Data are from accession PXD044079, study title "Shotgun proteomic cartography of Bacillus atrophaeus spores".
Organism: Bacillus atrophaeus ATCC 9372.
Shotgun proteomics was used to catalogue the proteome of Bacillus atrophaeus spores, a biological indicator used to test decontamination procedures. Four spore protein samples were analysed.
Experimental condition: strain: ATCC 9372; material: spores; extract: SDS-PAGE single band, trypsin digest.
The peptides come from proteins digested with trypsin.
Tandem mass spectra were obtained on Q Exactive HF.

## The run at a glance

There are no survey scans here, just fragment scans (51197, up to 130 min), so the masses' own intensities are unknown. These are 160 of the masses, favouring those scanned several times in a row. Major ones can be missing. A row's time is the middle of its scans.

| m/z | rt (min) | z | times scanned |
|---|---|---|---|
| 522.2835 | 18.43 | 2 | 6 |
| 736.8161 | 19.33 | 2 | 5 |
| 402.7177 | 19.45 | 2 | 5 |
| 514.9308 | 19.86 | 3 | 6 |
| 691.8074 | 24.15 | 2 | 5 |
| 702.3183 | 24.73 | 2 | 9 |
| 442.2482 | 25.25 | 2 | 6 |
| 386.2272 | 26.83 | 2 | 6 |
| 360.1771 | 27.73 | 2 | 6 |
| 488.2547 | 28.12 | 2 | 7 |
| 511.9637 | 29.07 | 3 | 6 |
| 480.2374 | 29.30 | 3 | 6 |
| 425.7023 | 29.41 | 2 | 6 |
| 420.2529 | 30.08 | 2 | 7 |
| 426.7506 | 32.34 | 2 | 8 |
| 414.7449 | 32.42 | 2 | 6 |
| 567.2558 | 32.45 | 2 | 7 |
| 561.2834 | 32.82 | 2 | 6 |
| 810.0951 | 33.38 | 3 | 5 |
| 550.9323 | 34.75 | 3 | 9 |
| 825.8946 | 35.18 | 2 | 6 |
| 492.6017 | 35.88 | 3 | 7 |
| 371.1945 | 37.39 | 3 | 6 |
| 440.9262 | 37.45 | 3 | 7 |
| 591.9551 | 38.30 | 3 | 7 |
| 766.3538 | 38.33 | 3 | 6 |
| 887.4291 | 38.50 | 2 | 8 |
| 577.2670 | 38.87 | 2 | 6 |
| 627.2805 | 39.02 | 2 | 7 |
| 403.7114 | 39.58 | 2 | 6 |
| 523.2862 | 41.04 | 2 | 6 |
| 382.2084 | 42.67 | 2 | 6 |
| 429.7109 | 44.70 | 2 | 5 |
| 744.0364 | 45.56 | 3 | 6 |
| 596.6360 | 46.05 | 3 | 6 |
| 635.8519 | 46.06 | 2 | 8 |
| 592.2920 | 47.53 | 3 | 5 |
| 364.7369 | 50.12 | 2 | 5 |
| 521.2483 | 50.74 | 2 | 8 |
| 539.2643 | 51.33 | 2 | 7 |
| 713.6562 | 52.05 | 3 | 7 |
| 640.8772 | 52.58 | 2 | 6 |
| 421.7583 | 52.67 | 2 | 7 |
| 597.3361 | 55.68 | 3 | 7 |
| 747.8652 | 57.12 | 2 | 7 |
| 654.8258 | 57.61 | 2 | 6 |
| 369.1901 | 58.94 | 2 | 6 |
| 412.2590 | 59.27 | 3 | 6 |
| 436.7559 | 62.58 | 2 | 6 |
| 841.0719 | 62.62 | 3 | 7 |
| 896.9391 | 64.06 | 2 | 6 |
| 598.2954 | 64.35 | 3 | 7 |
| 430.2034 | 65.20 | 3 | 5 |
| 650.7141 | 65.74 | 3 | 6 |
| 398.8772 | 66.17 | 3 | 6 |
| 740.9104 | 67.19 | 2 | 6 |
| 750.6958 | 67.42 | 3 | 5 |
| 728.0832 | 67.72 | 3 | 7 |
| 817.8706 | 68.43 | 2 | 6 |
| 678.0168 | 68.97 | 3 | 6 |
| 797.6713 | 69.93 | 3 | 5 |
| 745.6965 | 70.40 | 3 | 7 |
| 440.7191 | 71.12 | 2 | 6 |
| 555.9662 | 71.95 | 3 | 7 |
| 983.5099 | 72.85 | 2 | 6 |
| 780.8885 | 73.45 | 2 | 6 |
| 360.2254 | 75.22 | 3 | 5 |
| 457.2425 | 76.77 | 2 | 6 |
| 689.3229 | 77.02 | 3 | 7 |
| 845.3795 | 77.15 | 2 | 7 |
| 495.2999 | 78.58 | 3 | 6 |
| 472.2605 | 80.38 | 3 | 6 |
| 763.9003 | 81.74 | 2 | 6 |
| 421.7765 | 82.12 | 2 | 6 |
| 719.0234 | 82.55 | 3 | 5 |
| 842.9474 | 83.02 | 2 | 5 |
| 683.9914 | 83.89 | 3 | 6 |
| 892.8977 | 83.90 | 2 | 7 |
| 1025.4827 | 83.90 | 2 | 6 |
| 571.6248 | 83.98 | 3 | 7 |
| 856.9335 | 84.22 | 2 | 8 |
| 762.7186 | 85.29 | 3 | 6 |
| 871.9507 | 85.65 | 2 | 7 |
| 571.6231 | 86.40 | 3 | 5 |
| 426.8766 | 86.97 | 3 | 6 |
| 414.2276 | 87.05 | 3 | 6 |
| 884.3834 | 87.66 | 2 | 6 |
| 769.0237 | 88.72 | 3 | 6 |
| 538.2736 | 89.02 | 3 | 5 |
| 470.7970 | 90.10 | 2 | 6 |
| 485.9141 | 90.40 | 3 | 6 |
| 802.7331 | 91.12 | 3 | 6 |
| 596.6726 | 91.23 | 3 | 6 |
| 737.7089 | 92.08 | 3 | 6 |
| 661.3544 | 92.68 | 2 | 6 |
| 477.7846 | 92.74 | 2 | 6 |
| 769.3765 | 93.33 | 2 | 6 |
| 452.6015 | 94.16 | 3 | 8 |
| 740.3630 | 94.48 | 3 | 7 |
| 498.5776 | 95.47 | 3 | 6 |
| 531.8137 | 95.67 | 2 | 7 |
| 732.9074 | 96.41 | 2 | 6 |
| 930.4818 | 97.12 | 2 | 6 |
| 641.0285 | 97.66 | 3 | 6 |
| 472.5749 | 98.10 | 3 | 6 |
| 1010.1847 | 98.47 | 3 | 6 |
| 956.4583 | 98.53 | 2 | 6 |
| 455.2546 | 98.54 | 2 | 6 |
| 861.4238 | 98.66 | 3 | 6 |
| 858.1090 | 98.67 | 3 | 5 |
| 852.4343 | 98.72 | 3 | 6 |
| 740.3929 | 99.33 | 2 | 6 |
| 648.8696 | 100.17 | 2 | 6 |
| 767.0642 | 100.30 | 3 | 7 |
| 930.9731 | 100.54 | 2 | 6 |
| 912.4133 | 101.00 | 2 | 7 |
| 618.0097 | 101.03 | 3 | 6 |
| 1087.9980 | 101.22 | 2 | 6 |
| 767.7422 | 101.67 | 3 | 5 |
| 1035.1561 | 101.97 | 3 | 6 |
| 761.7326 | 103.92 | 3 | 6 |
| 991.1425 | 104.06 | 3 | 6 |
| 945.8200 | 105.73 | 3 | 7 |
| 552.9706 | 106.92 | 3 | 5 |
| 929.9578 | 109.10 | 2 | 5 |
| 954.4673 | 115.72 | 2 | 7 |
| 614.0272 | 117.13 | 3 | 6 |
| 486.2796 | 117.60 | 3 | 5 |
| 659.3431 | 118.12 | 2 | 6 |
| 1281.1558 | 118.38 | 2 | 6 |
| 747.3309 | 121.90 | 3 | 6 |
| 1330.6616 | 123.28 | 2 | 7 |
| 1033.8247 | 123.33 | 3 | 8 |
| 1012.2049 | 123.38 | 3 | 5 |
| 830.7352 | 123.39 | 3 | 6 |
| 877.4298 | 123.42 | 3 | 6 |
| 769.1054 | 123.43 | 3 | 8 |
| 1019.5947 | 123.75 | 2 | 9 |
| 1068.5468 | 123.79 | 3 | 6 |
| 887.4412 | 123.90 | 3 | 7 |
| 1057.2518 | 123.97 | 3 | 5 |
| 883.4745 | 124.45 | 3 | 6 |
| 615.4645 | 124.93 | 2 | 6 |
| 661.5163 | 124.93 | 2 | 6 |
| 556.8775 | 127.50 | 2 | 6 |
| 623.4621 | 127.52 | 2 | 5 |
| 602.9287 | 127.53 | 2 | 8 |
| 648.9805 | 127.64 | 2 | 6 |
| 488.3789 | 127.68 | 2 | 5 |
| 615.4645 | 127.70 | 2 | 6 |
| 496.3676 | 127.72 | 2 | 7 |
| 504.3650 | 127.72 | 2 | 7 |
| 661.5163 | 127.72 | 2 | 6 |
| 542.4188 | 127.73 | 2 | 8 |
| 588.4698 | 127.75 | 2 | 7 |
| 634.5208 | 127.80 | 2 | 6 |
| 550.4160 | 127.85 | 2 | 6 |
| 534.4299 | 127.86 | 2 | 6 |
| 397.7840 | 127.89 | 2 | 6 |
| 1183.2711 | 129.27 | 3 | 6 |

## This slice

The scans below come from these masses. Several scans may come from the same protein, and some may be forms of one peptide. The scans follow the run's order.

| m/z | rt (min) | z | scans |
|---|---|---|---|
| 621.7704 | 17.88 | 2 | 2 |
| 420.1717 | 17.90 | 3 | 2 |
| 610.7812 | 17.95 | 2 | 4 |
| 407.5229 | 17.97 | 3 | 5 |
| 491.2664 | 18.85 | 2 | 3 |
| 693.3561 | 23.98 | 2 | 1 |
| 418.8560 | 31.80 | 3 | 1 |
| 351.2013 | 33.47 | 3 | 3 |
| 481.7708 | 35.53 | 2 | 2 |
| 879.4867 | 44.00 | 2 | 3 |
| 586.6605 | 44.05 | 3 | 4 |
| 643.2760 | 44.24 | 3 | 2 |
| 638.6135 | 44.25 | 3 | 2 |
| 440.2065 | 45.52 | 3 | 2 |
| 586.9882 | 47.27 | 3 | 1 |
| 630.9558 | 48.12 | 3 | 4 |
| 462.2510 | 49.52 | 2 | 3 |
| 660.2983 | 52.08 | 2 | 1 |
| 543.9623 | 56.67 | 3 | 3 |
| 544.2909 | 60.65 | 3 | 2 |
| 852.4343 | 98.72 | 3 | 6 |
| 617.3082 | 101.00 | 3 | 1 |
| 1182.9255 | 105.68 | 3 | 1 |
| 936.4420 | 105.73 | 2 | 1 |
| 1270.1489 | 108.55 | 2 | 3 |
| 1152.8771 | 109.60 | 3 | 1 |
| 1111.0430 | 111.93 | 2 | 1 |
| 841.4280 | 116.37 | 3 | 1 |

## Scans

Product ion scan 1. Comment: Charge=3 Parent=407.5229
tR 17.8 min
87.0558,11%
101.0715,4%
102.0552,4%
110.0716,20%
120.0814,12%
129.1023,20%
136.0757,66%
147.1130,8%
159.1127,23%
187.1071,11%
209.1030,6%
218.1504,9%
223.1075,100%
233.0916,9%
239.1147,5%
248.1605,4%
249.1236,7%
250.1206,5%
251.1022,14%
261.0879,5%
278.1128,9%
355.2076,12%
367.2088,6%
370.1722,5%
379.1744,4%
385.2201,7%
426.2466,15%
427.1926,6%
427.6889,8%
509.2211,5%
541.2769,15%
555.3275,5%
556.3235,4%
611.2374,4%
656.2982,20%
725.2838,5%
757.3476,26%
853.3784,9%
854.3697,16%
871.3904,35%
Fragment matches:
223.1075 int. SY-CO
136.0757 imm(Y)
871.3904 y8
757.3476 y7
159.1127 a2
656.2982 y6
129.1023 y1-H2O
110.0716 imm(H)
854.3697 y8-NH3
541.2769 y5
426.2466 y4
251.1022 int. SY
355.2076 y3
187.1071 b2
87.0558 imm(N)
233.0916 int. SY-H2O
278.1128 int. YN
218.1504 y2
853.3784 y8-H2O
427.6889 y8-NH3^2+
147.1130 y1
427.1926 y8-H2O^2+
209.1030 int. AH
509.2211 y9-NH3^2+
370.1722 y7-H2O^2+
250.1206 int. YN-CO
379.1744 y7^2+
Candidate peptides:
1. VSYNTDDAHAK: 99%
Protein: Oligopeptide ABC transporter (Binding lipoprotein) (BATR1942_03350, A0ABM5LUU7)

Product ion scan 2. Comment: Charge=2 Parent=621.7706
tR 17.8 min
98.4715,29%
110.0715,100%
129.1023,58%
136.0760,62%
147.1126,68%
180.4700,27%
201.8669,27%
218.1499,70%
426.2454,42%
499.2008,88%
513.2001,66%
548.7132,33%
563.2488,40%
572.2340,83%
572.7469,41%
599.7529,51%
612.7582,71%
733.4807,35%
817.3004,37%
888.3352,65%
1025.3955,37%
Compared with scan 1, the neutral mass is about 21.98 Da heavier. The peaks in common include scan 1's y1, y2 and y4. Shifted by that mass: scan 1's y5 to 563.2488.
Fragment matches:
110.0715 imm(H)
572.2340 y10^2+
612.7582 p-H2O^2+
218.1499 y2
147.1126 y1
513.2001 b9^2+
888.3352 b8
136.0760 imm(Y)
129.1023 y1-H2O
426.2454 y4
563.2488 y5
817.3004 b7
1025.3955 b9
548.7132 b10^2+
Candidate peptides:
1. VSYNTDDAHAK and a sodium ion in place of a proton (+21.982 Da), position not fixed by the fragments: 90%
Protein: Oligopeptide ABC transporter (Binding lipoprotein) (BATR1942_03350, A0ABM5LUU7)

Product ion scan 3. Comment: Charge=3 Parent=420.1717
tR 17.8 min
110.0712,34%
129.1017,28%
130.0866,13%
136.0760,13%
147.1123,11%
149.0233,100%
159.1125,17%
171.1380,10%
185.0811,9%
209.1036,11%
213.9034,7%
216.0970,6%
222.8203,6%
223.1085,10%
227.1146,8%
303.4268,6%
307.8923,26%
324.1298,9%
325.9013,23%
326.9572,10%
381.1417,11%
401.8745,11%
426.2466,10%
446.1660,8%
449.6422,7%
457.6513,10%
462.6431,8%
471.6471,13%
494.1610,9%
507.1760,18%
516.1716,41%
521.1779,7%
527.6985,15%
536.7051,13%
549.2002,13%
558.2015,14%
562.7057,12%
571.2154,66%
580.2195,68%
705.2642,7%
Relative to scan 2, the neutral mass is about 15.97 Da heavier. The peaks in common include scan 2's y1 and y4. Moved by the same mass, divided by the ion's charge: that scan's b9^2+ to 521.1779, y10^2+ to 580.2195.
Fragment matches:
580.2195 y10^2+
571.2154 y10-H2O^2+
110.0712 imm(H)
129.1017 y1-H2O
159.1125 a2
527.6985 y9-H2O^2+
136.0760 imm(Y)
130.0866 y1-NH3
536.7051 y9^2+
147.1123 y1
426.2466 y4
324.1298 int. DAH
446.1660 y8-H2O^2+
521.1779 b9^2+
Candidate peptides:
1. VSYNTDDAHAK with a calcium ion in place of two protons (+37.947 Da) (unlocalised): 90%
Protein: Oligopeptide ABC transporter (Binding lipoprotein) (BATR1942_03350, A0ABM5LUU7)

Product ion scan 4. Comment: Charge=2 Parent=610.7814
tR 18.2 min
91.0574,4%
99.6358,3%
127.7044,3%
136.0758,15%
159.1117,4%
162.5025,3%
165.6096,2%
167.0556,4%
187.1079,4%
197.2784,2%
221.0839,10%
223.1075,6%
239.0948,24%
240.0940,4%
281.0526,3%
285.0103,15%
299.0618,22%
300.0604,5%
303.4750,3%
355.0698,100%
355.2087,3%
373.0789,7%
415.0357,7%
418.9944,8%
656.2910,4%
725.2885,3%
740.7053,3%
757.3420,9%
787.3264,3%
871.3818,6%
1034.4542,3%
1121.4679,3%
Same neutral mass as scan 1, in a different charge state and at about the same time. Shared peaks include scan 1's b2, y3, y6, y7 and y8.
Fragment matches:
136.0758 imm(Y)
757.3420 y7
871.3818 y8
187.1079 b2
159.1117 a2
656.2910 y6
1121.4679 y10
1034.4542 y9
355.2087 y3
Candidate peptides:
1. VSYNTDDAHAK: 99%
Protein: Oligopeptide ABC transporter (Binding lipoprotein) (BATR1942_03350, A0ABM5LUU7)

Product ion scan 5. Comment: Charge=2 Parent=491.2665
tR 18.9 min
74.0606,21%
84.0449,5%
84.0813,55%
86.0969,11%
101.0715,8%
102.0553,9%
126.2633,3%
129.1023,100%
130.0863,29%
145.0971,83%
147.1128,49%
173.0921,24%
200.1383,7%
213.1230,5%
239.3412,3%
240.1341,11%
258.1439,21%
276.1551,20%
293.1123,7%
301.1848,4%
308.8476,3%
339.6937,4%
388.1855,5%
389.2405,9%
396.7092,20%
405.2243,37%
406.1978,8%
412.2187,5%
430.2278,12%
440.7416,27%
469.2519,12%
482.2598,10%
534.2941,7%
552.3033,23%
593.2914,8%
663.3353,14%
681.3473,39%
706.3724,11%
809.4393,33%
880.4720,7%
Fragment matches:
129.1023 y1-H2O
145.0971 a2
84.0813 imm(K-NH3)
147.1128 y1
681.3473 y5
405.2243 y6^2+
809.4393 y6
130.0863 y1-NH3
440.7416 y7^2+
173.0921 b2
552.3033 y4
74.0606 a1
258.1439 y2-H2O
276.1551 y2
396.7092 y6-NH3^2+
663.3353 y5-H2O
430.2278 b4
86.0969 imm(L/I)
706.3724 b6
482.2598 p-H2O^2+
389.2405 y3
102.0553 imm(E)
593.2914 b5
406.1978 int. EYL
534.2941 y4-H2O
200.1383 int. AK
880.4720 y7
293.1123 int. EY
412.2187 b4-H2O
84.0449 imm(E-H2O)
388.1855 int. EYL-H2O
301.1848 b3
Candidate peptides:
1. TAKEYLEK: 99%
Protein: Oligopeptide ABC transporter (Binding lipoprotein) (BATR1942_03350, A0ABM5LUU7)

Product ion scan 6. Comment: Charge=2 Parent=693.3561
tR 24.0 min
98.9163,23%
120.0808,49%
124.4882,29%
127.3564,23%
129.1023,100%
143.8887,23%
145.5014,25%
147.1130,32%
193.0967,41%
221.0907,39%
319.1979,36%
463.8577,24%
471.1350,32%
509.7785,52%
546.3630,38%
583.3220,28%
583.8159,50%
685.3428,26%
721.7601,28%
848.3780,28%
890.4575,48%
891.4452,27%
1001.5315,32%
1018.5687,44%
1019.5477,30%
Fragment matches:
129.1023 y1-H2O
509.7785 y9^2+
120.0808 imm(F)
890.4575 y8
1018.5687 y9
193.0967 a2
221.0907 b2
546.3630 y5
319.1979 y3
1001.5315 y9-NH3
147.1130 y1
583.3220 y10^2+
Candidate peptides:
1. GYFKDNDVKTAK: 99%
Protein: Oligopeptide ABC transporter (Binding lipoprotein) (BATR1942_03350, A0ABM5LUU7)

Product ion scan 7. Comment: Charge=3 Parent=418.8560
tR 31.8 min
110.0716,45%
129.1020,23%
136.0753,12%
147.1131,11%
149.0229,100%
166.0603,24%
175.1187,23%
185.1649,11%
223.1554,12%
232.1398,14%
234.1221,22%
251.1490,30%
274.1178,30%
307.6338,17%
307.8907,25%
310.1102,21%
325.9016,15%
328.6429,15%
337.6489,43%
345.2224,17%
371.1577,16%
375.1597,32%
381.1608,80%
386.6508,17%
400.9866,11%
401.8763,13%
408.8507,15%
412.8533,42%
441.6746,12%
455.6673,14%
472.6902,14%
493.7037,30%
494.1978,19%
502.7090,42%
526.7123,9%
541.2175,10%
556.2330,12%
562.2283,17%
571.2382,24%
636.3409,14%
Fragment matches:
381.1608 y9^3+
110.0716 imm(H)
502.7090 y8^2+
412.8533 p-H2O^3+
493.7037 y8-H2O^2+
251.1490 b2
571.2382 y9^2+
175.1187 y1
310.1102 b5^2+
494.1978 y8-NH3^2+
562.2283 y9-H2O^2+
386.6508 y6-NH3^2+
345.2224 y3
636.3409 y5
232.1398 y2
455.6673 b7^2+
136.0753 imm(Y)
223.1554 a2
Candidate peptides:
1. LHSQDYQIGR and a calcium ion in place of two protons (+37.947 Da), position not fixed by the fragments: 90%
Protein: Oligopeptide ABC transporter (Binding lipoprotein) (BATR1942_03350, A0ABM5LUU7)

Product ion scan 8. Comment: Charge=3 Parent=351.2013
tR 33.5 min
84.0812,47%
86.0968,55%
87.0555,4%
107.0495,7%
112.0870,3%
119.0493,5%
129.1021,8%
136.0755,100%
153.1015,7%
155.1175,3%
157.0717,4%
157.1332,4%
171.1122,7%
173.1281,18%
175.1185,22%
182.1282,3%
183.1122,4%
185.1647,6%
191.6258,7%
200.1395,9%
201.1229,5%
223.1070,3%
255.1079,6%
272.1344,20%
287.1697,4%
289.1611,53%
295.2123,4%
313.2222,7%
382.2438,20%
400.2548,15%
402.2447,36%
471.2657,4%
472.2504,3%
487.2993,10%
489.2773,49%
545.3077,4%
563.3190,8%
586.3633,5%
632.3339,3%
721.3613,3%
Fragment matches:
136.0755 imm(Y)
86.0968 imm(L/I)
289.1611 y2
489.2773 y4
84.0812 imm(K-NH3)
402.2447 y3
175.1185 y1
382.2438 b4-H2O
272.1344 y2-NH3
173.1281 int. LS-CO
400.2548 b4
200.1395 b2
563.3190 b5
191.6258 b4-H2O^2+
313.2222 b3
201.1229 int. LS
295.2123 b3-H2O
545.3077 b5-H2O
471.2657 y4-H2O
183.1122 b2-NH3
87.0555 imm(N)
721.3613 y6-H2O
632.3339 b6-H2O
182.1282 b2-H2O
112.0870 imm(R-NH3)
472.2504 y4-NH3
Candidate peptides:
1. KALSYSINR: 99%
Protein: Oligopeptide ABC transporter (Binding lipoprotein) (BATR1942_03350, A0ABM5LUU7)

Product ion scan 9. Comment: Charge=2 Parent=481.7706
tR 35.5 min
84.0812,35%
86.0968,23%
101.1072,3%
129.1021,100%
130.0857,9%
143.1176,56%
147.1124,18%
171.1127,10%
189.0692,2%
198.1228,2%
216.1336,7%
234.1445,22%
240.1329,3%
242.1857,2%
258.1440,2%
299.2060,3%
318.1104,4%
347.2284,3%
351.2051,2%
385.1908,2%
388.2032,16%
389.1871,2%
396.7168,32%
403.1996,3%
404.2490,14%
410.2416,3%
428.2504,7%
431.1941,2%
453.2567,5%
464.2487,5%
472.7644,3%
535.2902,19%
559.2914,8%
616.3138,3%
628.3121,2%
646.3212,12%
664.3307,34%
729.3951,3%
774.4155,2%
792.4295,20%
Fragment matches:
129.1021 y1-H2O
143.1176 a2
84.0812 imm(K-NH3)
664.3307 y6
396.7168 y7^2+
86.0968 imm(L/I)
234.1445 y2
792.4295 y7
535.2902 y5
147.1124 y1
388.2032 y7-NH3^2+
404.2490 y4
646.3212 y6-H2O
171.1127 b2
130.0857 y1-NH3
559.2914 b5
216.1336 y2-H2O
428.2504 b4
453.2567 y8^2+
318.1104 int. EMG
472.7644 p-H2O^2+
240.1329 int. KE-H2O
616.3138 b6
729.3951 b7
101.1072 imm(K)
410.2416 b4-H2O
299.2060 b3
347.2284 y3
258.1440 int. KE
774.4155 y7-H2O
242.1857 int. LK
431.1941 int. EMGL
189.0692 int. MG
389.1871 int. KEM
Candidate peptides:
1. GLKEMGLSK: 99%
Protein: Oligopeptide ABC transporter (Binding lipoprotein) (BATR1942_03350, A0ABM5LUU7)

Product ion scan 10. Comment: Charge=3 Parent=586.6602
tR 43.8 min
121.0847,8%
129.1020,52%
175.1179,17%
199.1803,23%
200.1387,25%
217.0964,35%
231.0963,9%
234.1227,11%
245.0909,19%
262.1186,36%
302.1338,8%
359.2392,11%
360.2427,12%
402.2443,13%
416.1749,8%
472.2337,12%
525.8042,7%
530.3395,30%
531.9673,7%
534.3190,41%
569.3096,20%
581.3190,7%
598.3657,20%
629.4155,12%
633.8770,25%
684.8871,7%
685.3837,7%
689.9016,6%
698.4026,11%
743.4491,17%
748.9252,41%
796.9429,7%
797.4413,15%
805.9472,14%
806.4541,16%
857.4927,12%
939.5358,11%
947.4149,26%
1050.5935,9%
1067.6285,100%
Fragment matches:
1067.6285 y9
129.1020 y1-H2O
748.9252 y13^2+
534.3190 y9^2+
262.1186 b2
530.3395 y4
633.8770 y11^2+
200.1387 y3-NH3^2+
598.3657 y10^2+
245.0909 b2-NH3
743.4491 y6
806.4541 y14^2+ 13C
805.9472 y14^2+
857.4927 y7
629.4155 y5
234.1227 a2
698.4026 y12^2+
1050.5935 y9-NH3
231.0963 int. TE
416.1749 int. NTEA
302.1338 int. TEA
525.8042 y9-NH3^2+
796.9429 y14-H2O^2+
689.9016 y12-NH3^2+
Candidate peptides:
1. FNTEAKPLNNVNIRK: 99%
Protein: Oligopeptide ABC transporter (Binding lipoprotein) (BATR1942_03350, A0ABM5LUU7)

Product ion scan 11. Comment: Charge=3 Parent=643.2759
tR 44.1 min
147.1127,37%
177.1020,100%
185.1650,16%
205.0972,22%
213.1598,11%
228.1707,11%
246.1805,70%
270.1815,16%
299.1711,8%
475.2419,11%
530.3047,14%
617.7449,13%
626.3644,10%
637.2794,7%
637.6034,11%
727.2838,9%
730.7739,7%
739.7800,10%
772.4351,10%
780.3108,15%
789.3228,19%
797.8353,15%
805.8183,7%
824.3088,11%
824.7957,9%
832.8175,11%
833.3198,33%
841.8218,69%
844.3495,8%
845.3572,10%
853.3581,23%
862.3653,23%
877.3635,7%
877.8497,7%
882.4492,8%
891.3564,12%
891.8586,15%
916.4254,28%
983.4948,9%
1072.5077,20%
Fragment matches:
177.1020 a2
246.1805 y2
841.8218 b14^2+
147.1127 y1
853.3581 y14-H2O^2+
862.3653 y14^2+
205.0972 b2
789.3228 y13-NH3^2+
891.8586 b15^2+ 13C
797.8353 y13^2+
891.3564 b15^2+
832.8175 b14-H2O^2+
228.1707 y2-H2O
637.6034 p-NH3^3+
727.2838 b12^2+
637.2794 p-H2O^3+
Candidate peptides:
1. GFEDNNKGYFKDNDVK with a calcium ion in place of two protons (+37.947 Da); the site is not settled: 40%
Protein: Oligopeptide ABC transporter (Binding lipoprotein) (BATR1942_03350, A0ABM5LUU7), if the peptide is right

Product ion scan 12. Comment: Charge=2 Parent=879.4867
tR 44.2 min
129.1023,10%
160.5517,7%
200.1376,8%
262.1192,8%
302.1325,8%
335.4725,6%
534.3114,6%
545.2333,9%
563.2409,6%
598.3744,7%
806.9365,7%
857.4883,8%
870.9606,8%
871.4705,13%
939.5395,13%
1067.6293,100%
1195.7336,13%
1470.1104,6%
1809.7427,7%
Same neutral mass as scan 10, at another charge and at about the same time. The peaks in common include scan 10's b2, y7, y9, y9^2+ and y10^2+.
Fragment matches:
1067.6293 y9
1195.7336 y10
129.1023 y1-H2O
545.2333 b5-H2O
262.1192 b2
200.1376 int. AK
870.9606 p-NH3^2+
302.1325 int. TEA
857.4883 y7
598.3744 y10^2+
563.2409 b5
534.3114 y9^2+
Candidate peptides:
1. FNTEAKPLNNVNIRK: 90%
Protein: Oligopeptide ABC transporter (Binding lipoprotein) (BATR1942_03350, A0ABM5LUU7)

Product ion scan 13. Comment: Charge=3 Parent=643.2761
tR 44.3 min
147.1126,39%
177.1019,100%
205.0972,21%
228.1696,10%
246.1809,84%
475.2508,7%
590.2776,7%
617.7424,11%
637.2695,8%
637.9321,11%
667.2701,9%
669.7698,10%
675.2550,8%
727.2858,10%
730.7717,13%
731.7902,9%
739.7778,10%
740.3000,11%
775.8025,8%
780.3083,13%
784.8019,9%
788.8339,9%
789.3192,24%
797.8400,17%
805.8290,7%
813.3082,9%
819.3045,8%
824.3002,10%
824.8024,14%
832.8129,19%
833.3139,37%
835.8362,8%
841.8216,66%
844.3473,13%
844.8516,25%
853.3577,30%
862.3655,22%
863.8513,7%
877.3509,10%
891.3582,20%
Fragment matches:
177.1019 a2
246.1809 y2
841.8216 b14^2+
147.1126 y1
833.3139 b14-NH3^2+
853.3577 y14-H2O^2+
862.3655 y14^2+
205.0972 b2
891.3582 b15^2+
832.8129 b14-H2O^2+
797.8400 y13^2+
669.7698 b11^2+
727.2858 b12^2+
228.1696 y2-H2O
788.8339 y13-H2O^2+
637.2695 p-H2O^3+
775.8025 b13-NH3^2+
475.2508 y4
590.2776 y5
Candidate peptides:
1. GFEDNNKGYFKDNDVK with a calcium ion in place of two protons (+37.947 Da) (unlocalised): 40%
Protein: Oligopeptide ABC transporter (Binding lipoprotein) (BATR1942_03350, A0ABM5LUU7), if the peptide is right

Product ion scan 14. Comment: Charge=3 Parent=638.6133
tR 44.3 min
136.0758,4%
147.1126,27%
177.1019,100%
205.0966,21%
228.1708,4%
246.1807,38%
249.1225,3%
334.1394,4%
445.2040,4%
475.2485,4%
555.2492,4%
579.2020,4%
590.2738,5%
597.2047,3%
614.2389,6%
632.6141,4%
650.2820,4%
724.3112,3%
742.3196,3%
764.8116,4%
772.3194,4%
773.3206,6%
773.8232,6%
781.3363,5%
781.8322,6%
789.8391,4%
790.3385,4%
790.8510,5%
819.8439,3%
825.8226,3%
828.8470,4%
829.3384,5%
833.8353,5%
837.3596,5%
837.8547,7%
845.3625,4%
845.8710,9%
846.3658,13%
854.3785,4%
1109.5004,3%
Fragment matches:
177.1019 a2
246.1807 y2
147.1126 y1
205.0966 b2
846.3658 y14-H2O^2+
781.8322 y13-H2O^2+
614.2389 y5
790.8510 y13^2+
228.1708 y2-H2O
445.2040 y7^2+
136.0758 imm(Y)
475.2485 y4
555.2492 y9^2+
334.1394 b3
632.6141 p-H2O^3+
724.3112 y6-H2O
1109.5004 y9
742.3196 y6
825.8226 b14-H2O^2+
597.2047 y5-NH3
Candidate peptides:
1. GFEDNNKGYFKDNDVK plus an aluminium ion in place of three protons (+23.958 Da), site not determined: 90%
Protein: Oligopeptide ABC transporter (Binding lipoprotein) (BATR1942_03350, A0ABM5LUU7)

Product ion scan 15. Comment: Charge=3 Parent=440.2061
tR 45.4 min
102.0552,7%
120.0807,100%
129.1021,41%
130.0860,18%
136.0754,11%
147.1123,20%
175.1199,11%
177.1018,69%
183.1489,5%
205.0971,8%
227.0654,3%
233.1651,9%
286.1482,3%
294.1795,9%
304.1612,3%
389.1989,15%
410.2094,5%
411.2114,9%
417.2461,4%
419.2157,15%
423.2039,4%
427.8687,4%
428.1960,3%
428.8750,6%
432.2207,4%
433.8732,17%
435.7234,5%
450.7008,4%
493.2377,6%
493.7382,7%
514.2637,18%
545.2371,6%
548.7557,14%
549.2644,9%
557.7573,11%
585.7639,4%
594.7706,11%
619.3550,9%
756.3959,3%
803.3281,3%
Relative to scan 14, this peptide measures about 595.22 Da lighter. Shared peaks include that scan's b2 and y1. Shifted by that mass, divided by the ion's charge: scan 14's y13^2+ to 493.2377 (y8^2+ here).
Fragment matches:
120.0807 imm(F)
177.1018 a2
129.1021 y1-H2O
147.1123 y1
130.0860 y1-NH3
514.2637 y4
548.7557 y9-H2O^2+
557.7573 y9^2+
136.0754 imm(Y)
294.1795 y2
205.0971 b2
493.7382 y8^2+ 13C
102.0552 imm(E)
493.2377 y8^2+
435.7234 y7^2+
756.3959 y6
Candidate peptides:
1. GFEDNNKGYFK: 99%
Protein: Oligopeptide ABC transporter (Binding lipoprotein) (BATR1942_03350, A0ABM5LUU7)

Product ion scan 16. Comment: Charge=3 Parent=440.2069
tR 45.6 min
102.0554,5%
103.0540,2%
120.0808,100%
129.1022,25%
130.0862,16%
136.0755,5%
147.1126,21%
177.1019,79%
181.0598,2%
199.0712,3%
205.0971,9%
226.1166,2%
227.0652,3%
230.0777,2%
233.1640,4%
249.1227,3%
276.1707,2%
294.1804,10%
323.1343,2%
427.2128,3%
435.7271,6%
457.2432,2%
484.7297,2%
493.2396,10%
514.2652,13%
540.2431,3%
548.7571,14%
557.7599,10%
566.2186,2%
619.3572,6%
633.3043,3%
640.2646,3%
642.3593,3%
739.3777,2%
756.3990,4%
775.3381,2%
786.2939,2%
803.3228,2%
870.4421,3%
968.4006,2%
Same precursor as scan 15 and at about the same time. The peaks in common include scan 15's b2, y1, y2, y4, y6, y7^2+, y8^2+ and y9^2+.
Fragment matches:
120.0808 imm(F)
177.1019 a2
129.1022 y1-H2O
147.1126 y1
130.0862 y1-NH3
548.7571 y9-H2O^2+
514.2652 y4
294.1804 y2
557.7599 y9^2+
493.2396 y8^2+
205.0971 b2
435.7271 y7^2+
136.0755 imm(Y)
102.0554 imm(E)
756.3990 y6
642.3593 y5
870.4421 y7
427.2128 y7-NH3^2+
249.1227 y4-NH3^2+
484.7297 y8-NH3^2+
457.2432 y3
276.1707 y2-H2O
230.0777 int. DN
739.3777 y6-NH3
Candidate peptides:
1. GFEDNNKGYFK: 99%
Protein: Oligopeptide ABC transporter (Binding lipoprotein) (BATR1942_03350, A0ABM5LUU7)

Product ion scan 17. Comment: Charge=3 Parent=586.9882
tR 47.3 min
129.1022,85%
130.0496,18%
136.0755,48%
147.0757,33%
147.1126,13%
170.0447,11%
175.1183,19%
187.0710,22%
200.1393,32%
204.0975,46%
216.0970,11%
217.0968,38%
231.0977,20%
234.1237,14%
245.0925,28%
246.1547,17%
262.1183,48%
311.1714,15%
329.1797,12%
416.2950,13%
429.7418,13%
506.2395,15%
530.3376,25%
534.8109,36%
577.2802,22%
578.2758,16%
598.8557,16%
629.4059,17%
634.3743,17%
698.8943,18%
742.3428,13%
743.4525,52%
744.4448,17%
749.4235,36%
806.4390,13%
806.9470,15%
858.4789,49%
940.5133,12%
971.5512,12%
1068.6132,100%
Relative to scan 12, the neutral mass is about 0.98 Da heavier. Shared peaks include scan 12's b2. Moved by the same mass, divided by the ion's charge: scan 12's y7 to 858.4789, y9 to 1068.6132, y9^2+ to 534.8109, y10^2+ to 598.8557.
Fragment matches:
1068.6132 y9
129.1022 y1-H2O
743.4525 y6
858.4789 y7
262.1183 b2
749.4235 y13^2+
534.8109 y9^2+
200.1393 y3-NH3^2+
245.0925 b2-NH3
530.3376 y4
231.0977 int. TE
698.8943 y12^2+
629.4059 y5
634.3743 y11^2+
598.8557 y10^2+
311.1714 int. EAK-H2O
806.9470 y14^2+ 13C
234.1237 a2
416.2950 y3
806.4390 y14^2+
147.1126 y1
429.7418 y7^2+
971.5512 y8
329.1797 int. EAK
216.0970 int. NT
Candidate peptides:
1. FNTEAKPLN(deam)NVNIRK: 85%
2. FNTEAKPLNN(deam)VNIRK: 15%
The peaks do not settle the modification site.
Protein: Oligopeptide ABC transporter (Binding lipoprotein) (BATR1942_03350, A0ABM5LUU7)

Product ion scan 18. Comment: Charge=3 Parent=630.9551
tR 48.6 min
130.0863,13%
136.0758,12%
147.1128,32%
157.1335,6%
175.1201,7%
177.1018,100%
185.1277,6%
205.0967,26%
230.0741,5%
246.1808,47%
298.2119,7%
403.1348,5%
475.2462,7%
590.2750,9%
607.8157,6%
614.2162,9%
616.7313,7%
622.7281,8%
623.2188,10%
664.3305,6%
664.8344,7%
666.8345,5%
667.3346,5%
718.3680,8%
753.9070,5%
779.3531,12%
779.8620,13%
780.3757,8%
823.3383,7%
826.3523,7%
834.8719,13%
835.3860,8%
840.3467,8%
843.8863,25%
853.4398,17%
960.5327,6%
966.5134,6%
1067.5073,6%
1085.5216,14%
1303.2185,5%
Relative to scan 14, this peptide measures about 22.97 Da lighter. Shared peaks include that scan's b2, y1, y2 and y4. Shifted by that mass, divided by the ion's charge: scan 14's y13^2+ to 779.3531.
Fragment matches:
177.1018 a2
246.1808 y2
147.1128 y1
205.0967 b2
843.8863 y14^2+
1085.5216 y9
779.8620 y13^2+ 13C
130.0863 y1-NH3
834.8719 y14-H2O^2+
779.3531 y13^2+
136.0758 imm(Y)
590.2750 y5
718.3680 y6
475.2462 y4
664.8344 y11^2+ 13C
823.3383 b14^2+
664.3305 y11^2+
1067.5073 y9-H2O
230.0741 int. N(deam)N
Candidate peptides:
1. GFEDN(deam)NKGYFKDNDVK: 80%
2. GFEDNN(deam)KGYFKDNDVK: 15%
The peaks do not settle the modification site.
Protein: Oligopeptide ABC transporter (Binding lipoprotein) (BATR1942_03350, A0ABM5LUU7)

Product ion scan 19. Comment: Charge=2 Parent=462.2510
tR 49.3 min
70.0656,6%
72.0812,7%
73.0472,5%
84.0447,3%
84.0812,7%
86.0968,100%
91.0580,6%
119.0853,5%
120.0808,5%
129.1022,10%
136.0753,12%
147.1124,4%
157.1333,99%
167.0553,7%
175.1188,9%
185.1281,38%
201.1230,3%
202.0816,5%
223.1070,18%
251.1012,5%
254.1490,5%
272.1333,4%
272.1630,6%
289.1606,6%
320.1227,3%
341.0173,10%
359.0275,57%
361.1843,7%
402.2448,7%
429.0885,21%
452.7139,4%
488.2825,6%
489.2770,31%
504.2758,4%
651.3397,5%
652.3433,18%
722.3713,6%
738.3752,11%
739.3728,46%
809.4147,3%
Relative to scan 8, the neutral mass is about 128.09 Da lighter. Recurring here: that scan's y1, y2, y3 and y4. Shifted by that mass: that scan's b3 to 185.1281 (b2 here), b4 to 272.1630 (b3 here).
Fragment matches:
86.0968 imm(L/I)
157.1333 a2
739.3728 y6
185.1281 b2
489.2770 y4
223.1070 int. SY-CO
652.3433 y5
136.0753 imm(Y)
175.1188 y1
361.1843 y6-H2O^2+
402.2448 y3
272.1630 b3
289.1606 y2
251.1012 int. SY
254.1490 b3-H2O
272.1333 y2-NH3
201.1230 int. LS
Candidate peptides:
1. ALSYSINR: 99%
Protein: Oligopeptide ABC transporter (Binding lipoprotein) (BATR1942_03350, A0ABM5LUU7)

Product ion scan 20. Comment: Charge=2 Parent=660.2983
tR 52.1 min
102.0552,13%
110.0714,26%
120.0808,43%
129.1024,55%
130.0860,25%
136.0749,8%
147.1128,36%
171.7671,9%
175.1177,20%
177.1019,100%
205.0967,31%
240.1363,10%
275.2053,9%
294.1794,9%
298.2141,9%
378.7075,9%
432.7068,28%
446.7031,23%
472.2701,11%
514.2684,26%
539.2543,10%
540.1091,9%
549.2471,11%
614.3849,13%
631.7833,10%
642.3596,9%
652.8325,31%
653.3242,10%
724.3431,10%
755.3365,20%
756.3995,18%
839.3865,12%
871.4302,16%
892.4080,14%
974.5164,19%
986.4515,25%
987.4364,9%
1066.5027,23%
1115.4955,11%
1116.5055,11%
Relative to scan 16, this peptide measures about 0.98 Da heavier. Shared peaks include scan 16's b2, y1, y2, y4, y5 and y6. Shifted by that mass: scan 16's y7 to 871.4302.
Fragment matches:
177.1019 a2
129.1024 y1-H2O
120.0808 imm(F)
147.1128 y1
205.0967 b2
514.2684 y4
986.4515 y8
130.0860 y1-NH3
756.3995 y6
871.4302 y7
102.0552 imm(E)
1116.5055 y9 13C
549.2471 y9-H2O^2+
1115.4955 y9
631.7833 y10^2+
642.3596 y5
294.1794 y2
378.7075 y6^2+
136.0749 imm(Y)
Candidate peptides:
1. GFEDN(deam)NKGYFK: 98%
Protein: Oligopeptide ABC transporter (Binding lipoprotein) (BATR1942_03350, A0ABM5LUU7)

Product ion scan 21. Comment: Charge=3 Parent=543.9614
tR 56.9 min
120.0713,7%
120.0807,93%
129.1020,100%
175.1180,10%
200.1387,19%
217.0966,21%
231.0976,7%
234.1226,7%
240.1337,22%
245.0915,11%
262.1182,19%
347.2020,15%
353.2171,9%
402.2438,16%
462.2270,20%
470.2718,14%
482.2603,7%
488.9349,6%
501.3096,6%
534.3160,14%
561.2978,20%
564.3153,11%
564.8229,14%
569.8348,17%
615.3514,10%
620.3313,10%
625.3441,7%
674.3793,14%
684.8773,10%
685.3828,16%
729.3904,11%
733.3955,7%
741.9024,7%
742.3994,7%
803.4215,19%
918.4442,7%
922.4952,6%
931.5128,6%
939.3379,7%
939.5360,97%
Compared with scan 10, the neutral mass is about 128.10 Da lighter. The peaks in common include that scan's b2. Moved by the same mass: scan 10's y4 to 402.2438 (y3 here), y5 to 501.3096 (y4 here), y6 to 615.3514 (y5 here), y7 to 729.3904 (y6 here), y9 to 939.5360 (y8 here).
Fragment matches:
939.5360 y8
120.0807 imm(F)
262.1182 b2
200.1387 int. AK
569.8348 y10^2+
685.3828 y12^2+ 13C
402.2438 y3
470.2718 y8^2+
534.3160 y9^2+
245.0915 b2-NH3
729.3904 y6
684.8773 y12^2+
615.3514 y5
175.1180 y1
231.0976 int. TE
234.1226 a2
742.3994 y13^2+ 13C
741.9024 y13^2+
733.3955 y13-NH3^2+
625.3441 y11-H2O^2+
922.4952 y8-NH3
501.3096 y4
Candidate peptides:
1. FNTEAKPLNNVNIR: 99%
Protein: Oligopeptide ABC transporter (Binding lipoprotein) (BATR1942_03350, A0ABM5LUU7)
Probably co-isolated: EKIEPVKEIVDTAR (3+), giving y3 347.2020, y4 462.2270, y5 561.2978, y6 674.3793, y7 803.4215, y8 931.5128

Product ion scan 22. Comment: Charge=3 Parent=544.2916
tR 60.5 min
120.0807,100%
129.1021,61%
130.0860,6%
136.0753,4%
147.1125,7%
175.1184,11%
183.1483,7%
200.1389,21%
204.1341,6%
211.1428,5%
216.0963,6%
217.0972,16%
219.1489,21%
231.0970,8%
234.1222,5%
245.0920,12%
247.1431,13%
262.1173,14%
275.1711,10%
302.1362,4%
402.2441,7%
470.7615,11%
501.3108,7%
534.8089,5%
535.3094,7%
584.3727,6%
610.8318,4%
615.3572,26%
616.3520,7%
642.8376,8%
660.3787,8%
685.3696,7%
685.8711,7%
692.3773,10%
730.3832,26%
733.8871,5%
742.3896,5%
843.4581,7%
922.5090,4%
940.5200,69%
Compared with scan 21, the neutral mass is about 0.99 Da heavier. The peaks in common include that scan's b2, y1, y3, y4 and y5. Moved by the same mass, divided by the ion's charge: scan 21's y6 to 730.3832, y8 to 940.5200, y8^2+ to 470.7615, y9^2+ to 534.8089, y12^2+ to 685.3696.
Fragment matches:
120.0807 imm(F)
940.5200 y8
615.3572 y5
730.3832 y6
200.1389 int. AK
262.1173 b2
245.0920 b2-NH3
470.7615 y8^2+
175.1184 y1
231.0970 int. TE
402.2441 y3
685.8711 y12^2+ 13C
685.3696 y12^2+
183.1483 int. PL-CO
501.3108 y4
535.3094 y9^2+ 13C
843.4581 y7
216.0963 int. NT
733.8871 y13-NH3^2+
534.8089 y9^2+
742.3896 y13^2+
211.1428 int. PL
234.1222 a2
Candidate peptides:
1. FNTEAKPLN(deam)NVNIR: 95%
Protein: Oligopeptide ABC transporter (Binding lipoprotein) (BATR1942_03350, A0ABM5LUU7)

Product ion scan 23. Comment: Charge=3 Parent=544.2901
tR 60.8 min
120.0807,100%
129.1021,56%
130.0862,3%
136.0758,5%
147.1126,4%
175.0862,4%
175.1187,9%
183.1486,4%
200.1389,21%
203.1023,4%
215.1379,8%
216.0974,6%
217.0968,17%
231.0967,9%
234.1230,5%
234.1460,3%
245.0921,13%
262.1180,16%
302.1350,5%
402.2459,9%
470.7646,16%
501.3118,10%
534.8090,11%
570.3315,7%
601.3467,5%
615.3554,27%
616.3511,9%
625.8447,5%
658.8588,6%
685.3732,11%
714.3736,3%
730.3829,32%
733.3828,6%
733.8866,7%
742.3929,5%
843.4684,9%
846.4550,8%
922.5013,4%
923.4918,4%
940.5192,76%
The same precursor as scan 22 and at about the same time. Recurring here: that scan's y5, y6, y7, y8, y8^2+, y9^2+, y12^2+ and y13^2+.
Fragment matches:
120.0807 imm(F)
940.5192 y8
730.3829 y6
615.3554 y5
200.1389 int. AK
262.1180 b2
470.7646 y8^2+
245.0921 b2-NH3
685.3732 y12^2+
534.8090 y9^2+
501.3118 y4
843.4684 y7
231.0967 int. TE
402.2459 y3
175.1187 y1
570.3315 y10^2+
733.8866 y13-NH3^2+
733.3828 y13-H2O^2+
216.0974 int. NT
302.1350 int. TEA
625.8447 y11-H2O^2+
234.1230 a2
742.3929 y13^2+
923.4918 y8-NH3
203.1023 int. TE-CO
Candidate peptides:
1. FNTEAKPLN(deam)NVNIR: 90%
2. FNTEAKPLNN(deam)VNIR: 10%
The peaks do not settle the modification site.
Protein: Oligopeptide ABC transporter (Binding lipoprotein) (BATR1942_03350, A0ABM5LUU7)

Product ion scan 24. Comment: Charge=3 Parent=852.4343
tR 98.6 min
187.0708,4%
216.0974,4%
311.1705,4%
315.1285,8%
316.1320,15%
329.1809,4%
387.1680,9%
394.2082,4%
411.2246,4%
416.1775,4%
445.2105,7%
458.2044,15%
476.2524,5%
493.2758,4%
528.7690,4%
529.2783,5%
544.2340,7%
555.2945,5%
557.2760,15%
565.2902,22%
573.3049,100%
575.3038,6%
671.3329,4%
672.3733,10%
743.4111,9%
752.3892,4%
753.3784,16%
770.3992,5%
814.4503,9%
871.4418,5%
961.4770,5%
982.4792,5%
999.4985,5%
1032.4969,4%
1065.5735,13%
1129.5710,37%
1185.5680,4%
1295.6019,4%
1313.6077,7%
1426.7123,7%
Fragment matches:
573.3049 y5
1129.5710 y11
565.2902 y11^2+
753.3784 b7-NH3
316.1320 int. PAM(ox)
557.2760 int. PAM(ox)AAV
458.2044 int. PAM(ox)AA
1065.5735 y11-CH4SO
672.3733 y6
743.4111 y7
814.4503 y8
387.1680 int. PAM(ox)A
315.1285 int. QGE
1426.7123 b13
999.4985 b9
555.2945 y5-H2O
961.4770 y9
476.2524 y4
871.4418 b8
982.4792 b9-NH3
770.3992 b7
752.3892 b7-H2O
1185.5680 b11
671.3329 b6
187.0708 int. GE
311.1705 b3-H2O
329.1809 b3
411.2246 b4-NH3
216.0974 b2
416.1775 int. TQGE
Candidate peptides:
1. QSIVENVTQGEQIPAM(ox)AAVPPTMK: 99%
Protein: Oligopeptide ABC transporter (Binding lipoprotein) (BATR1942_03350, A0ABM5LUU7)

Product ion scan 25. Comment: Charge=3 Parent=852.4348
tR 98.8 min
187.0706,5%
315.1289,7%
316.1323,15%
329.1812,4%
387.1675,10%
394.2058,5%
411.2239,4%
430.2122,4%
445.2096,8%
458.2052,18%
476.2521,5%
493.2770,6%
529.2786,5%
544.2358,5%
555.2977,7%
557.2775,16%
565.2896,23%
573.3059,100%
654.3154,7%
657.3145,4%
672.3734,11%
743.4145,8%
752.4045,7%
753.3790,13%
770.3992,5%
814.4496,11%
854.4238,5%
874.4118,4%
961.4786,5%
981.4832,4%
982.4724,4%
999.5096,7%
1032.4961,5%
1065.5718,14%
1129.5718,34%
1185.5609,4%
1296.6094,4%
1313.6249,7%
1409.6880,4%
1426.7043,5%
Same precursor as scan 24 and at about the same time. The peaks in common include scan 24's y4, y5, y6, y7, y8, y9, y11 and y11^2+.
Fragment matches:
573.3059 y5
1129.5718 y11
565.2896 y11^2+
458.2052 int. PAM(ox)AA
557.2775 int. PAM(ox)AAV
316.1323 int. PAM(ox)
1065.5718 y11-CH4SO
753.3790 b7-NH3
672.3734 y6
814.4496 y8
387.1675 int. PAM(ox)A
743.4145 y7
315.1289 int. QGE
654.3154 b6-NH3
1313.6249 b12
999.5096 b9
555.2977 y5-H2O
961.4786 y9
476.2521 y4
187.0706 int. GE
854.4238 b8-NH3
1426.7043 b13
770.3992 b7
1409.6880 b13-NH3
329.1812 b3
982.4724 b9-NH3
411.2239 b4-NH3
1185.5609 b11
1296.6094 b12-NH3
Candidate peptides:
1. QSIVENVTQGEQIPAM(ox)AAVPPTMK: 99%
Protein: Oligopeptide ABC transporter (Binding lipoprotein) (BATR1942_03350, A0ABM5LUU7)

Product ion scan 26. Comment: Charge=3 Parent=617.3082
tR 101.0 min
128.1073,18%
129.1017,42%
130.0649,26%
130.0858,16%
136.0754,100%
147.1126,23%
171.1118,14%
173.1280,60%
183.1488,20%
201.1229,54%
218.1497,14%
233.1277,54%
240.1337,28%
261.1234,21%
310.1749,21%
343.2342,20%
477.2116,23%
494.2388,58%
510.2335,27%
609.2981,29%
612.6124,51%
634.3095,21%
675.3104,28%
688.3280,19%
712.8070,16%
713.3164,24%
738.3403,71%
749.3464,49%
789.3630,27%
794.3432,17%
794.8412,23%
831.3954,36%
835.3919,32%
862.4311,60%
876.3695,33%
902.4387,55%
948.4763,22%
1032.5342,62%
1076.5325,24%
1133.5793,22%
Fragment matches:
136.0754 imm(Y)
738.3403 b7
494.2388 y3-H2O
902.4387 y7
129.1017 y1-H2O
831.3954 y6
835.3919 b8
609.2981 b6
675.3104 y4
510.2335 b5
1076.5325 b11
147.1126 y1
948.4763 b9
310.1749 y2
130.0858 y1-NH3
Candidate peptides:
1. DGSLHVEPIAGVYW(ox)YK: 75%
Protein: Oligopeptide ABC transporter (Binding lipoprotein) (BATR1942_03350, A0ABM5LUU7), if the peptide is right

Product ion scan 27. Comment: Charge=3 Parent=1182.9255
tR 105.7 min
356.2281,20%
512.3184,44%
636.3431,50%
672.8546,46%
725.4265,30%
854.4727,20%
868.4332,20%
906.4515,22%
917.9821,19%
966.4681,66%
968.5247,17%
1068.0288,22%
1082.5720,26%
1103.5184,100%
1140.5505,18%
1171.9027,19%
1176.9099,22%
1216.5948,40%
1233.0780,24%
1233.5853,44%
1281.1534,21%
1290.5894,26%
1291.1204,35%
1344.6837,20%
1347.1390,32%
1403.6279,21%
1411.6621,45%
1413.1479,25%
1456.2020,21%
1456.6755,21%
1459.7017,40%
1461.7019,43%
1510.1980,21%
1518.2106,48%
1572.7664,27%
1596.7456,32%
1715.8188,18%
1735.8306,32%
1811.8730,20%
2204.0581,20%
Fragment matches:
1103.5184 y9
966.4681 y8
636.3431 y5
1518.2106 y25^2+
672.8546 y11^2+
1411.6621 y23^2+
1233.5853 y20^2+ 13C
512.3184 b5
1459.7017 y12
1216.5948 y10
1291.1204 b22^2+
1347.1390 y22^2+
1735.8306 y14
725.4265 b7
1290.5894 y21^2+
1082.5720 b10
1233.0780 y20^2+
906.4515 b16^2+
1068.0288 y17^2+
1176.9099 p-H2O^3+
1456.2020 b25^2+
854.4727 b8
1811.8730 b16
868.4332 y14^2+
356.2281 b3
1344.6837 y11
917.9821 y15^2+
Candidate peptides:
1. KNLGVNVELDNSEWNVYIDKLHSQDYQIGR: 99%
Protein: Oligopeptide ABC transporter (Binding lipoprotein) (BATR1942_03350, A0ABM5LUU7)

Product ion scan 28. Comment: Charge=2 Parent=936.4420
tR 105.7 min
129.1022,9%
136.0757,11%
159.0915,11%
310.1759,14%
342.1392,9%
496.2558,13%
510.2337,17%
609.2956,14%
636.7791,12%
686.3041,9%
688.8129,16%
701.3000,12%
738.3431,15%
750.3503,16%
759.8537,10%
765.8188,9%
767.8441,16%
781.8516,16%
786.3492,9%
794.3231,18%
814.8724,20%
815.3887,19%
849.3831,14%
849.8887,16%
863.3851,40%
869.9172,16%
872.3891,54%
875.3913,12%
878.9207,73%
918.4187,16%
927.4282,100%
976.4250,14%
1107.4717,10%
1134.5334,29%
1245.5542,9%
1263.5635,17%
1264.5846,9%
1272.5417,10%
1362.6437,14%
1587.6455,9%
Fragment matches: no assignments
Candidate peptides: no confident match

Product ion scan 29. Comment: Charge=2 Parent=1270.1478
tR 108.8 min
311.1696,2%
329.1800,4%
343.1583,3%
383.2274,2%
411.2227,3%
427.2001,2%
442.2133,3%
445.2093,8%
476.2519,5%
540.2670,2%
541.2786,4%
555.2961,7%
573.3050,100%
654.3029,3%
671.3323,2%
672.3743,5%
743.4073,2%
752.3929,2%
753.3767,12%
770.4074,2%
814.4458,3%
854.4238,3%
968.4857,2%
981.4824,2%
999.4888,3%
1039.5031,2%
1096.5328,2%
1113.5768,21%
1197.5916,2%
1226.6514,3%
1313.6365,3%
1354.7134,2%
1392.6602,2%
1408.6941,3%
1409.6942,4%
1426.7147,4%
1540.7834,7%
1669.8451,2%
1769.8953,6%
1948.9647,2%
Relative to scan 24, this peptide measures about 16.00 Da lighter. The peaks in common include scan 24's b6, b7, b13, y4, y5, y6, y7 and y8. Moved by the same mass: that scan's y11 to 1113.5768.
Fragment matches:
573.3050 y5
1113.5768 y11
753.3767 b7-NH3
1540.7834 y15
555.2961 y5-H2O
1769.8953 y17
476.2519 y4
672.3743 y6
1409.6942 b13-NH3
1426.7147 b13
541.2786 int. PAMAAV
329.1800 b3
1226.6514 y12
411.2227 b4-NH3
442.2133 int. PAMAA
814.4458 y8
654.3029 b6-NH3
854.4238 b8-NH3
999.4888 y10-NH3
1313.6365 b12
343.1583 int. VEN
1408.6941 b13-H2O
540.2670 b5-NH3
427.2001 int. PPTM
311.1696 b3-H2O
770.4074 b7
1197.5916 y23-NH3^2+
743.4073 y7
752.3929 b7-H2O
1096.5328 y11-NH3
671.3323 b6
1948.9647 b19-H2O
1354.7134 y13
981.4824 b9-H2O
1039.5031 b10-NH3
Candidate peptides:
1. QSIVENVTQGEQIPAMAAVPPTMK: 99%
Protein: Oligopeptide ABC transporter (Binding lipoprotein) (BATR1942_03350, A0ABM5LUU7)

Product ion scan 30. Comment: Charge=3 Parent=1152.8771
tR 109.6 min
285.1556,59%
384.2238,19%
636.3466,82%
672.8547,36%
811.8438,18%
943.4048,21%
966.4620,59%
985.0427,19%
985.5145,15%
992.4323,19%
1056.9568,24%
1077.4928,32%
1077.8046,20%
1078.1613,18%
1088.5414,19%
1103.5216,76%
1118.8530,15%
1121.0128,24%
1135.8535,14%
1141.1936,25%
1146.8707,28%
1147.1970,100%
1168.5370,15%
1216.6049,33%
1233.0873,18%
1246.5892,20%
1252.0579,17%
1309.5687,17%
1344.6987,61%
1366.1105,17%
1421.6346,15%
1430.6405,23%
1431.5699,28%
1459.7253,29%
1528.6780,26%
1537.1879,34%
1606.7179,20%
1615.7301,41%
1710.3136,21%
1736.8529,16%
Fragment matches:
1147.1970 p-NH3^3+
636.3466 y5
1103.5216 y9
1344.6987 y11
966.4620 y8
285.1556 b3
672.8547 y11^2+
1537.1879 y25^2+
1216.6049 y10
1459.7253 y12
1146.8707 p-H2O^3+
1528.6780 y25-NH3^2+
1121.0128 b19^2+
1430.6405 y23^2+
1606.7179 y27-NH3^2+
992.4323 b9
384.2238 b4
1233.0873 y20^2+
1309.5687 y21^2+
1366.1105 y22^2+
1168.5370 b20-H2O^2+
1421.6346 y23-H2O^2+
Candidate peptides:
1. NLGVNVELDNSEWNVYIDKLHSQDYQIGR plus a calcium ion in place of two protons (+37.947 Da), site not determined: 40%
Protein: Oligopeptide ABC transporter (Binding lipoprotein) (BATR1942_03350, A0ABM5LUU7), if the peptide is right

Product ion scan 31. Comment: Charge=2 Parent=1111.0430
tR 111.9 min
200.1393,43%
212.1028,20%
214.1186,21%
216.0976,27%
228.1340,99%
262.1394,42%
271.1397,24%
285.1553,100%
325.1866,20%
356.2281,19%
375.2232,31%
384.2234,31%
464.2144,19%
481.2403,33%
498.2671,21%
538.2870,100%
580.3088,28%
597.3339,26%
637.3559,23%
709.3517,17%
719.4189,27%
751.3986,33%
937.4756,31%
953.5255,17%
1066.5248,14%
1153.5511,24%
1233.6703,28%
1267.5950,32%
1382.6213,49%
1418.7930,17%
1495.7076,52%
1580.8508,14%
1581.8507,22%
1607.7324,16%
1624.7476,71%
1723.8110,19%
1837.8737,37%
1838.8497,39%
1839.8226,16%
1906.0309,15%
Fragment matches:
285.1553 b3
538.2870 y4
228.1340 b2
1624.7476 y13
1495.7076 y12
1382.6213 y11
200.1393 a2
262.1394 y2
1837.8737 y15
481.2403 b5-NH3
751.3986 y6
1267.5950 y10
937.4756 y7
375.2232 y3
384.2234 b4
580.3088 b6-NH3
597.3339 b6
271.1397 int. GVN
1153.5511 y9
637.3559 y5
498.2671 b5
214.1186 int. VN
1723.8110 y14
356.2281 a4
709.3517 b7-NH3
1607.7324 y13-NH3
1066.5248 y8
Candidate peptides:
1. NLGVNVELDNSEWNVYIDK: 99%
Protein: Oligopeptide ABC transporter (Binding lipoprotein) (BATR1942_03350, A0ABM5LUU7)

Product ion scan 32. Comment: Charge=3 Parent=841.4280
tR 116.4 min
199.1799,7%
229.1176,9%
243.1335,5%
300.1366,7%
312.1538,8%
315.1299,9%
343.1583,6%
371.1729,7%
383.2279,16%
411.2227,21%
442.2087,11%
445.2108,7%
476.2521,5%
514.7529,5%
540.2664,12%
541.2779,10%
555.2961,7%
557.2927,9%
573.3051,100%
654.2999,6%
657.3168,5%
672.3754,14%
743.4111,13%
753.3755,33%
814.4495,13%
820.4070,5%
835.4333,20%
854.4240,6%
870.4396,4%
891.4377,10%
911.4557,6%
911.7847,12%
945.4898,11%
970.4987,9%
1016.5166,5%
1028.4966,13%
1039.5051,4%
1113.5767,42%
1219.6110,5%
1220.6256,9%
Compared with scan 29, this peptide measures about 17.02 Da lighter. Shared peaks include that scan's y4, y5, y6, y7, y8 and y11. Shifted by that mass: that scan's b3 to 312.1538, b7 to 753.3755.
Fragment matches:
573.3051 y5
1113.5767 y11
753.3755 b7
411.2227 b4
383.2279 a4
672.3754 y6
814.4495 y8
743.4111 y7
540.2664 b5
945.4898 y9
442.2087 int. PAMAA
541.2779 int. PAMAAV
315.1299 int. QGE
229.1176 int. VE
557.2927 y11^2+
312.1538 b3
371.1729 int. PAMA
555.2961 y5-H2O
300.1366 int. PAM
343.1583 int. VEN
854.4240 b8
1016.5166 y10
476.2521 y4
1039.5051 b10
Candidate peptides:
1. (pyro)-QSIVENVTQGEQIPAMAAVPPTMK: 99%
Protein: Oligopeptide ABC transporter (Binding lipoprotein) (BATR1942_03350, A0ABM5LUU7)

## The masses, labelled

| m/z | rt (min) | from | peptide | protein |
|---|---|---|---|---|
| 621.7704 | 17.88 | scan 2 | VSYNTDDAHAK plus a sodium ion in place of a proton (+21.982 Da), site not determined | Oligopeptide ABC transporter (Binding lipoprotein) (A0ABM5LUU7) |
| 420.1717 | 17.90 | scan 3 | VSYNTDDAHAK + a calcium ion in place of two protons (+37.947 Da) (site open) | Oligopeptide ABC transporter (Binding lipoprotein) (A0ABM5LUU7) |
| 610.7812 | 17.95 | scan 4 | VSYNTDDAHAK | Oligopeptide ABC transporter (Binding lipoprotein) (A0ABM5LUU7) |
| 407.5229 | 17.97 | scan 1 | VSYNTDDAHAK | Oligopeptide ABC transporter (Binding lipoprotein) (A0ABM5LUU7) |
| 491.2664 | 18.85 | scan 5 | TAKEYLEK | Oligopeptide ABC transporter (Binding lipoprotein) (A0ABM5LUU7) |
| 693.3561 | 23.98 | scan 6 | GYFKDNDVKTAK | Oligopeptide ABC transporter (Binding lipoprotein) (A0ABM5LUU7) |
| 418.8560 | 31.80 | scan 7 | LHSQDYQIGR with a calcium ion in place of two protons (+37.947 Da) (unlocalised) | Oligopeptide ABC transporter (Binding lipoprotein) (A0ABM5LUU7) |
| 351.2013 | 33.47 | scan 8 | KALSYSINR | Oligopeptide ABC transporter (Binding lipoprotein) (A0ABM5LUU7) |
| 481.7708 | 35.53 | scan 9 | GLKEMGLSK | Oligopeptide ABC transporter (Binding lipoprotein) (A0ABM5LUU7) |
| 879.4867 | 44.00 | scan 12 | FNTEAKPLNNVNIRK | Oligopeptide ABC transporter (Binding lipoprotein) (A0ABM5LUU7) |
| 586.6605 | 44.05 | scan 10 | FNTEAKPLNNVNIRK | Oligopeptide ABC transporter (Binding lipoprotein) (A0ABM5LUU7) |
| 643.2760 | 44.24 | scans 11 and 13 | GFEDNNKGYFKDNDVK with a calcium ion in place of two protons (+37.947 Da); the site is not settled (only a guess) | Oligopeptide ABC transporter (Binding lipoprotein) (A0ABM5LUU7), if the peptide is right |
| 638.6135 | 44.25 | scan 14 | GFEDNNKGYFKDNDVK with an aluminium ion in place of three protons (+23.958 Da) (unlocalised) | Oligopeptide ABC transporter (Binding lipoprotein) (A0ABM5LUU7) |
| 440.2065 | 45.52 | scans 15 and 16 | GFEDNNKGYFK | Oligopeptide ABC transporter (Binding lipoprotein) (A0ABM5LUU7) |
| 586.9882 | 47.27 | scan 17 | FNTEAKPLN(deam)NVNIRK (site uncertain) | Oligopeptide ABC transporter (Binding lipoprotein) (A0ABM5LUU7) |
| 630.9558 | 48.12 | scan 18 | GFEDN(deam)NKGYFKDNDVK (site uncertain) | Oligopeptide ABC transporter (Binding lipoprotein) (A0ABM5LUU7) |
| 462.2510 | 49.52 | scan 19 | ALSYSINR | Oligopeptide ABC transporter (Binding lipoprotein) (A0ABM5LUU7) |
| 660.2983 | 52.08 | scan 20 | GFEDN(deam)NKGYFK | Oligopeptide ABC transporter (Binding lipoprotein) (A0ABM5LUU7) |
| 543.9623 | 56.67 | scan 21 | FNTEAKPLNNVNIR | Oligopeptide ABC transporter (Binding lipoprotein) (A0ABM5LUU7) |
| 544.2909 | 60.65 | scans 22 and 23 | FNTEAKPLN(deam)NVNIR | Oligopeptide ABC transporter (Binding lipoprotein) (A0ABM5LUU7) |
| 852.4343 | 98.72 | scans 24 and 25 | QSIVENVTQGEQIPAM(ox)AAVPPTMK | Oligopeptide ABC transporter (Binding lipoprotein) (A0ABM5LUU7) |
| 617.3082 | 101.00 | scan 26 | DGSLHVEPIAGVYW(ox)YK (uncertain) | Oligopeptide ABC transporter (Binding lipoprotein) (A0ABM5LUU7), if the peptide is right |
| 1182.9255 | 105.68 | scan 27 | KNLGVNVELDNSEWNVYIDKLHSQDYQIGR | Oligopeptide ABC transporter (Binding lipoprotein) (A0ABM5LUU7) |
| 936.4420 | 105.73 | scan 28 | unknown | - |
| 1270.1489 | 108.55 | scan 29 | QSIVENVTQGEQIPAMAAVPPTMK | Oligopeptide ABC transporter (Binding lipoprotein) (A0ABM5LUU7) |
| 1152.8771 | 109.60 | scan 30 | NLGVNVELDNSEWNVYIDKLHSQDYQIGR with a calcium ion in place of two protons (+37.947 Da) (unlocalised) (only a guess) | Oligopeptide ABC transporter (Binding lipoprotein) (A0ABM5LUU7), if the peptide is right |
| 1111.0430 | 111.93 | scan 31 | NLGVNVELDNSEWNVYIDK | Oligopeptide ABC transporter (Binding lipoprotein) (A0ABM5LUU7) |
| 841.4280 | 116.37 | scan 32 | (pyro)-QSIVENVTQGEQIPAMAAVPPTMK | Oligopeptide ABC transporter (Binding lipoprotein) (A0ABM5LUU7) |

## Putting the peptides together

- Scans 1, 2, 3, 4, 5, 6, 7, 8, 9, 10, 12, 14, 15, 16, 17, 18, 19, 20, 21, 22, 23, 24, 25, 27, 29, 31 and 32: 14 peptides of Oligopeptide ABC transporter (Binding lipoprotein) (BATR1942_03350, A0ABM5LUU7). These scans cover residues 305-384, 393-403 and 414-443 of its 545 residues. Scans 11, 13, 26 and 30 may belong here too.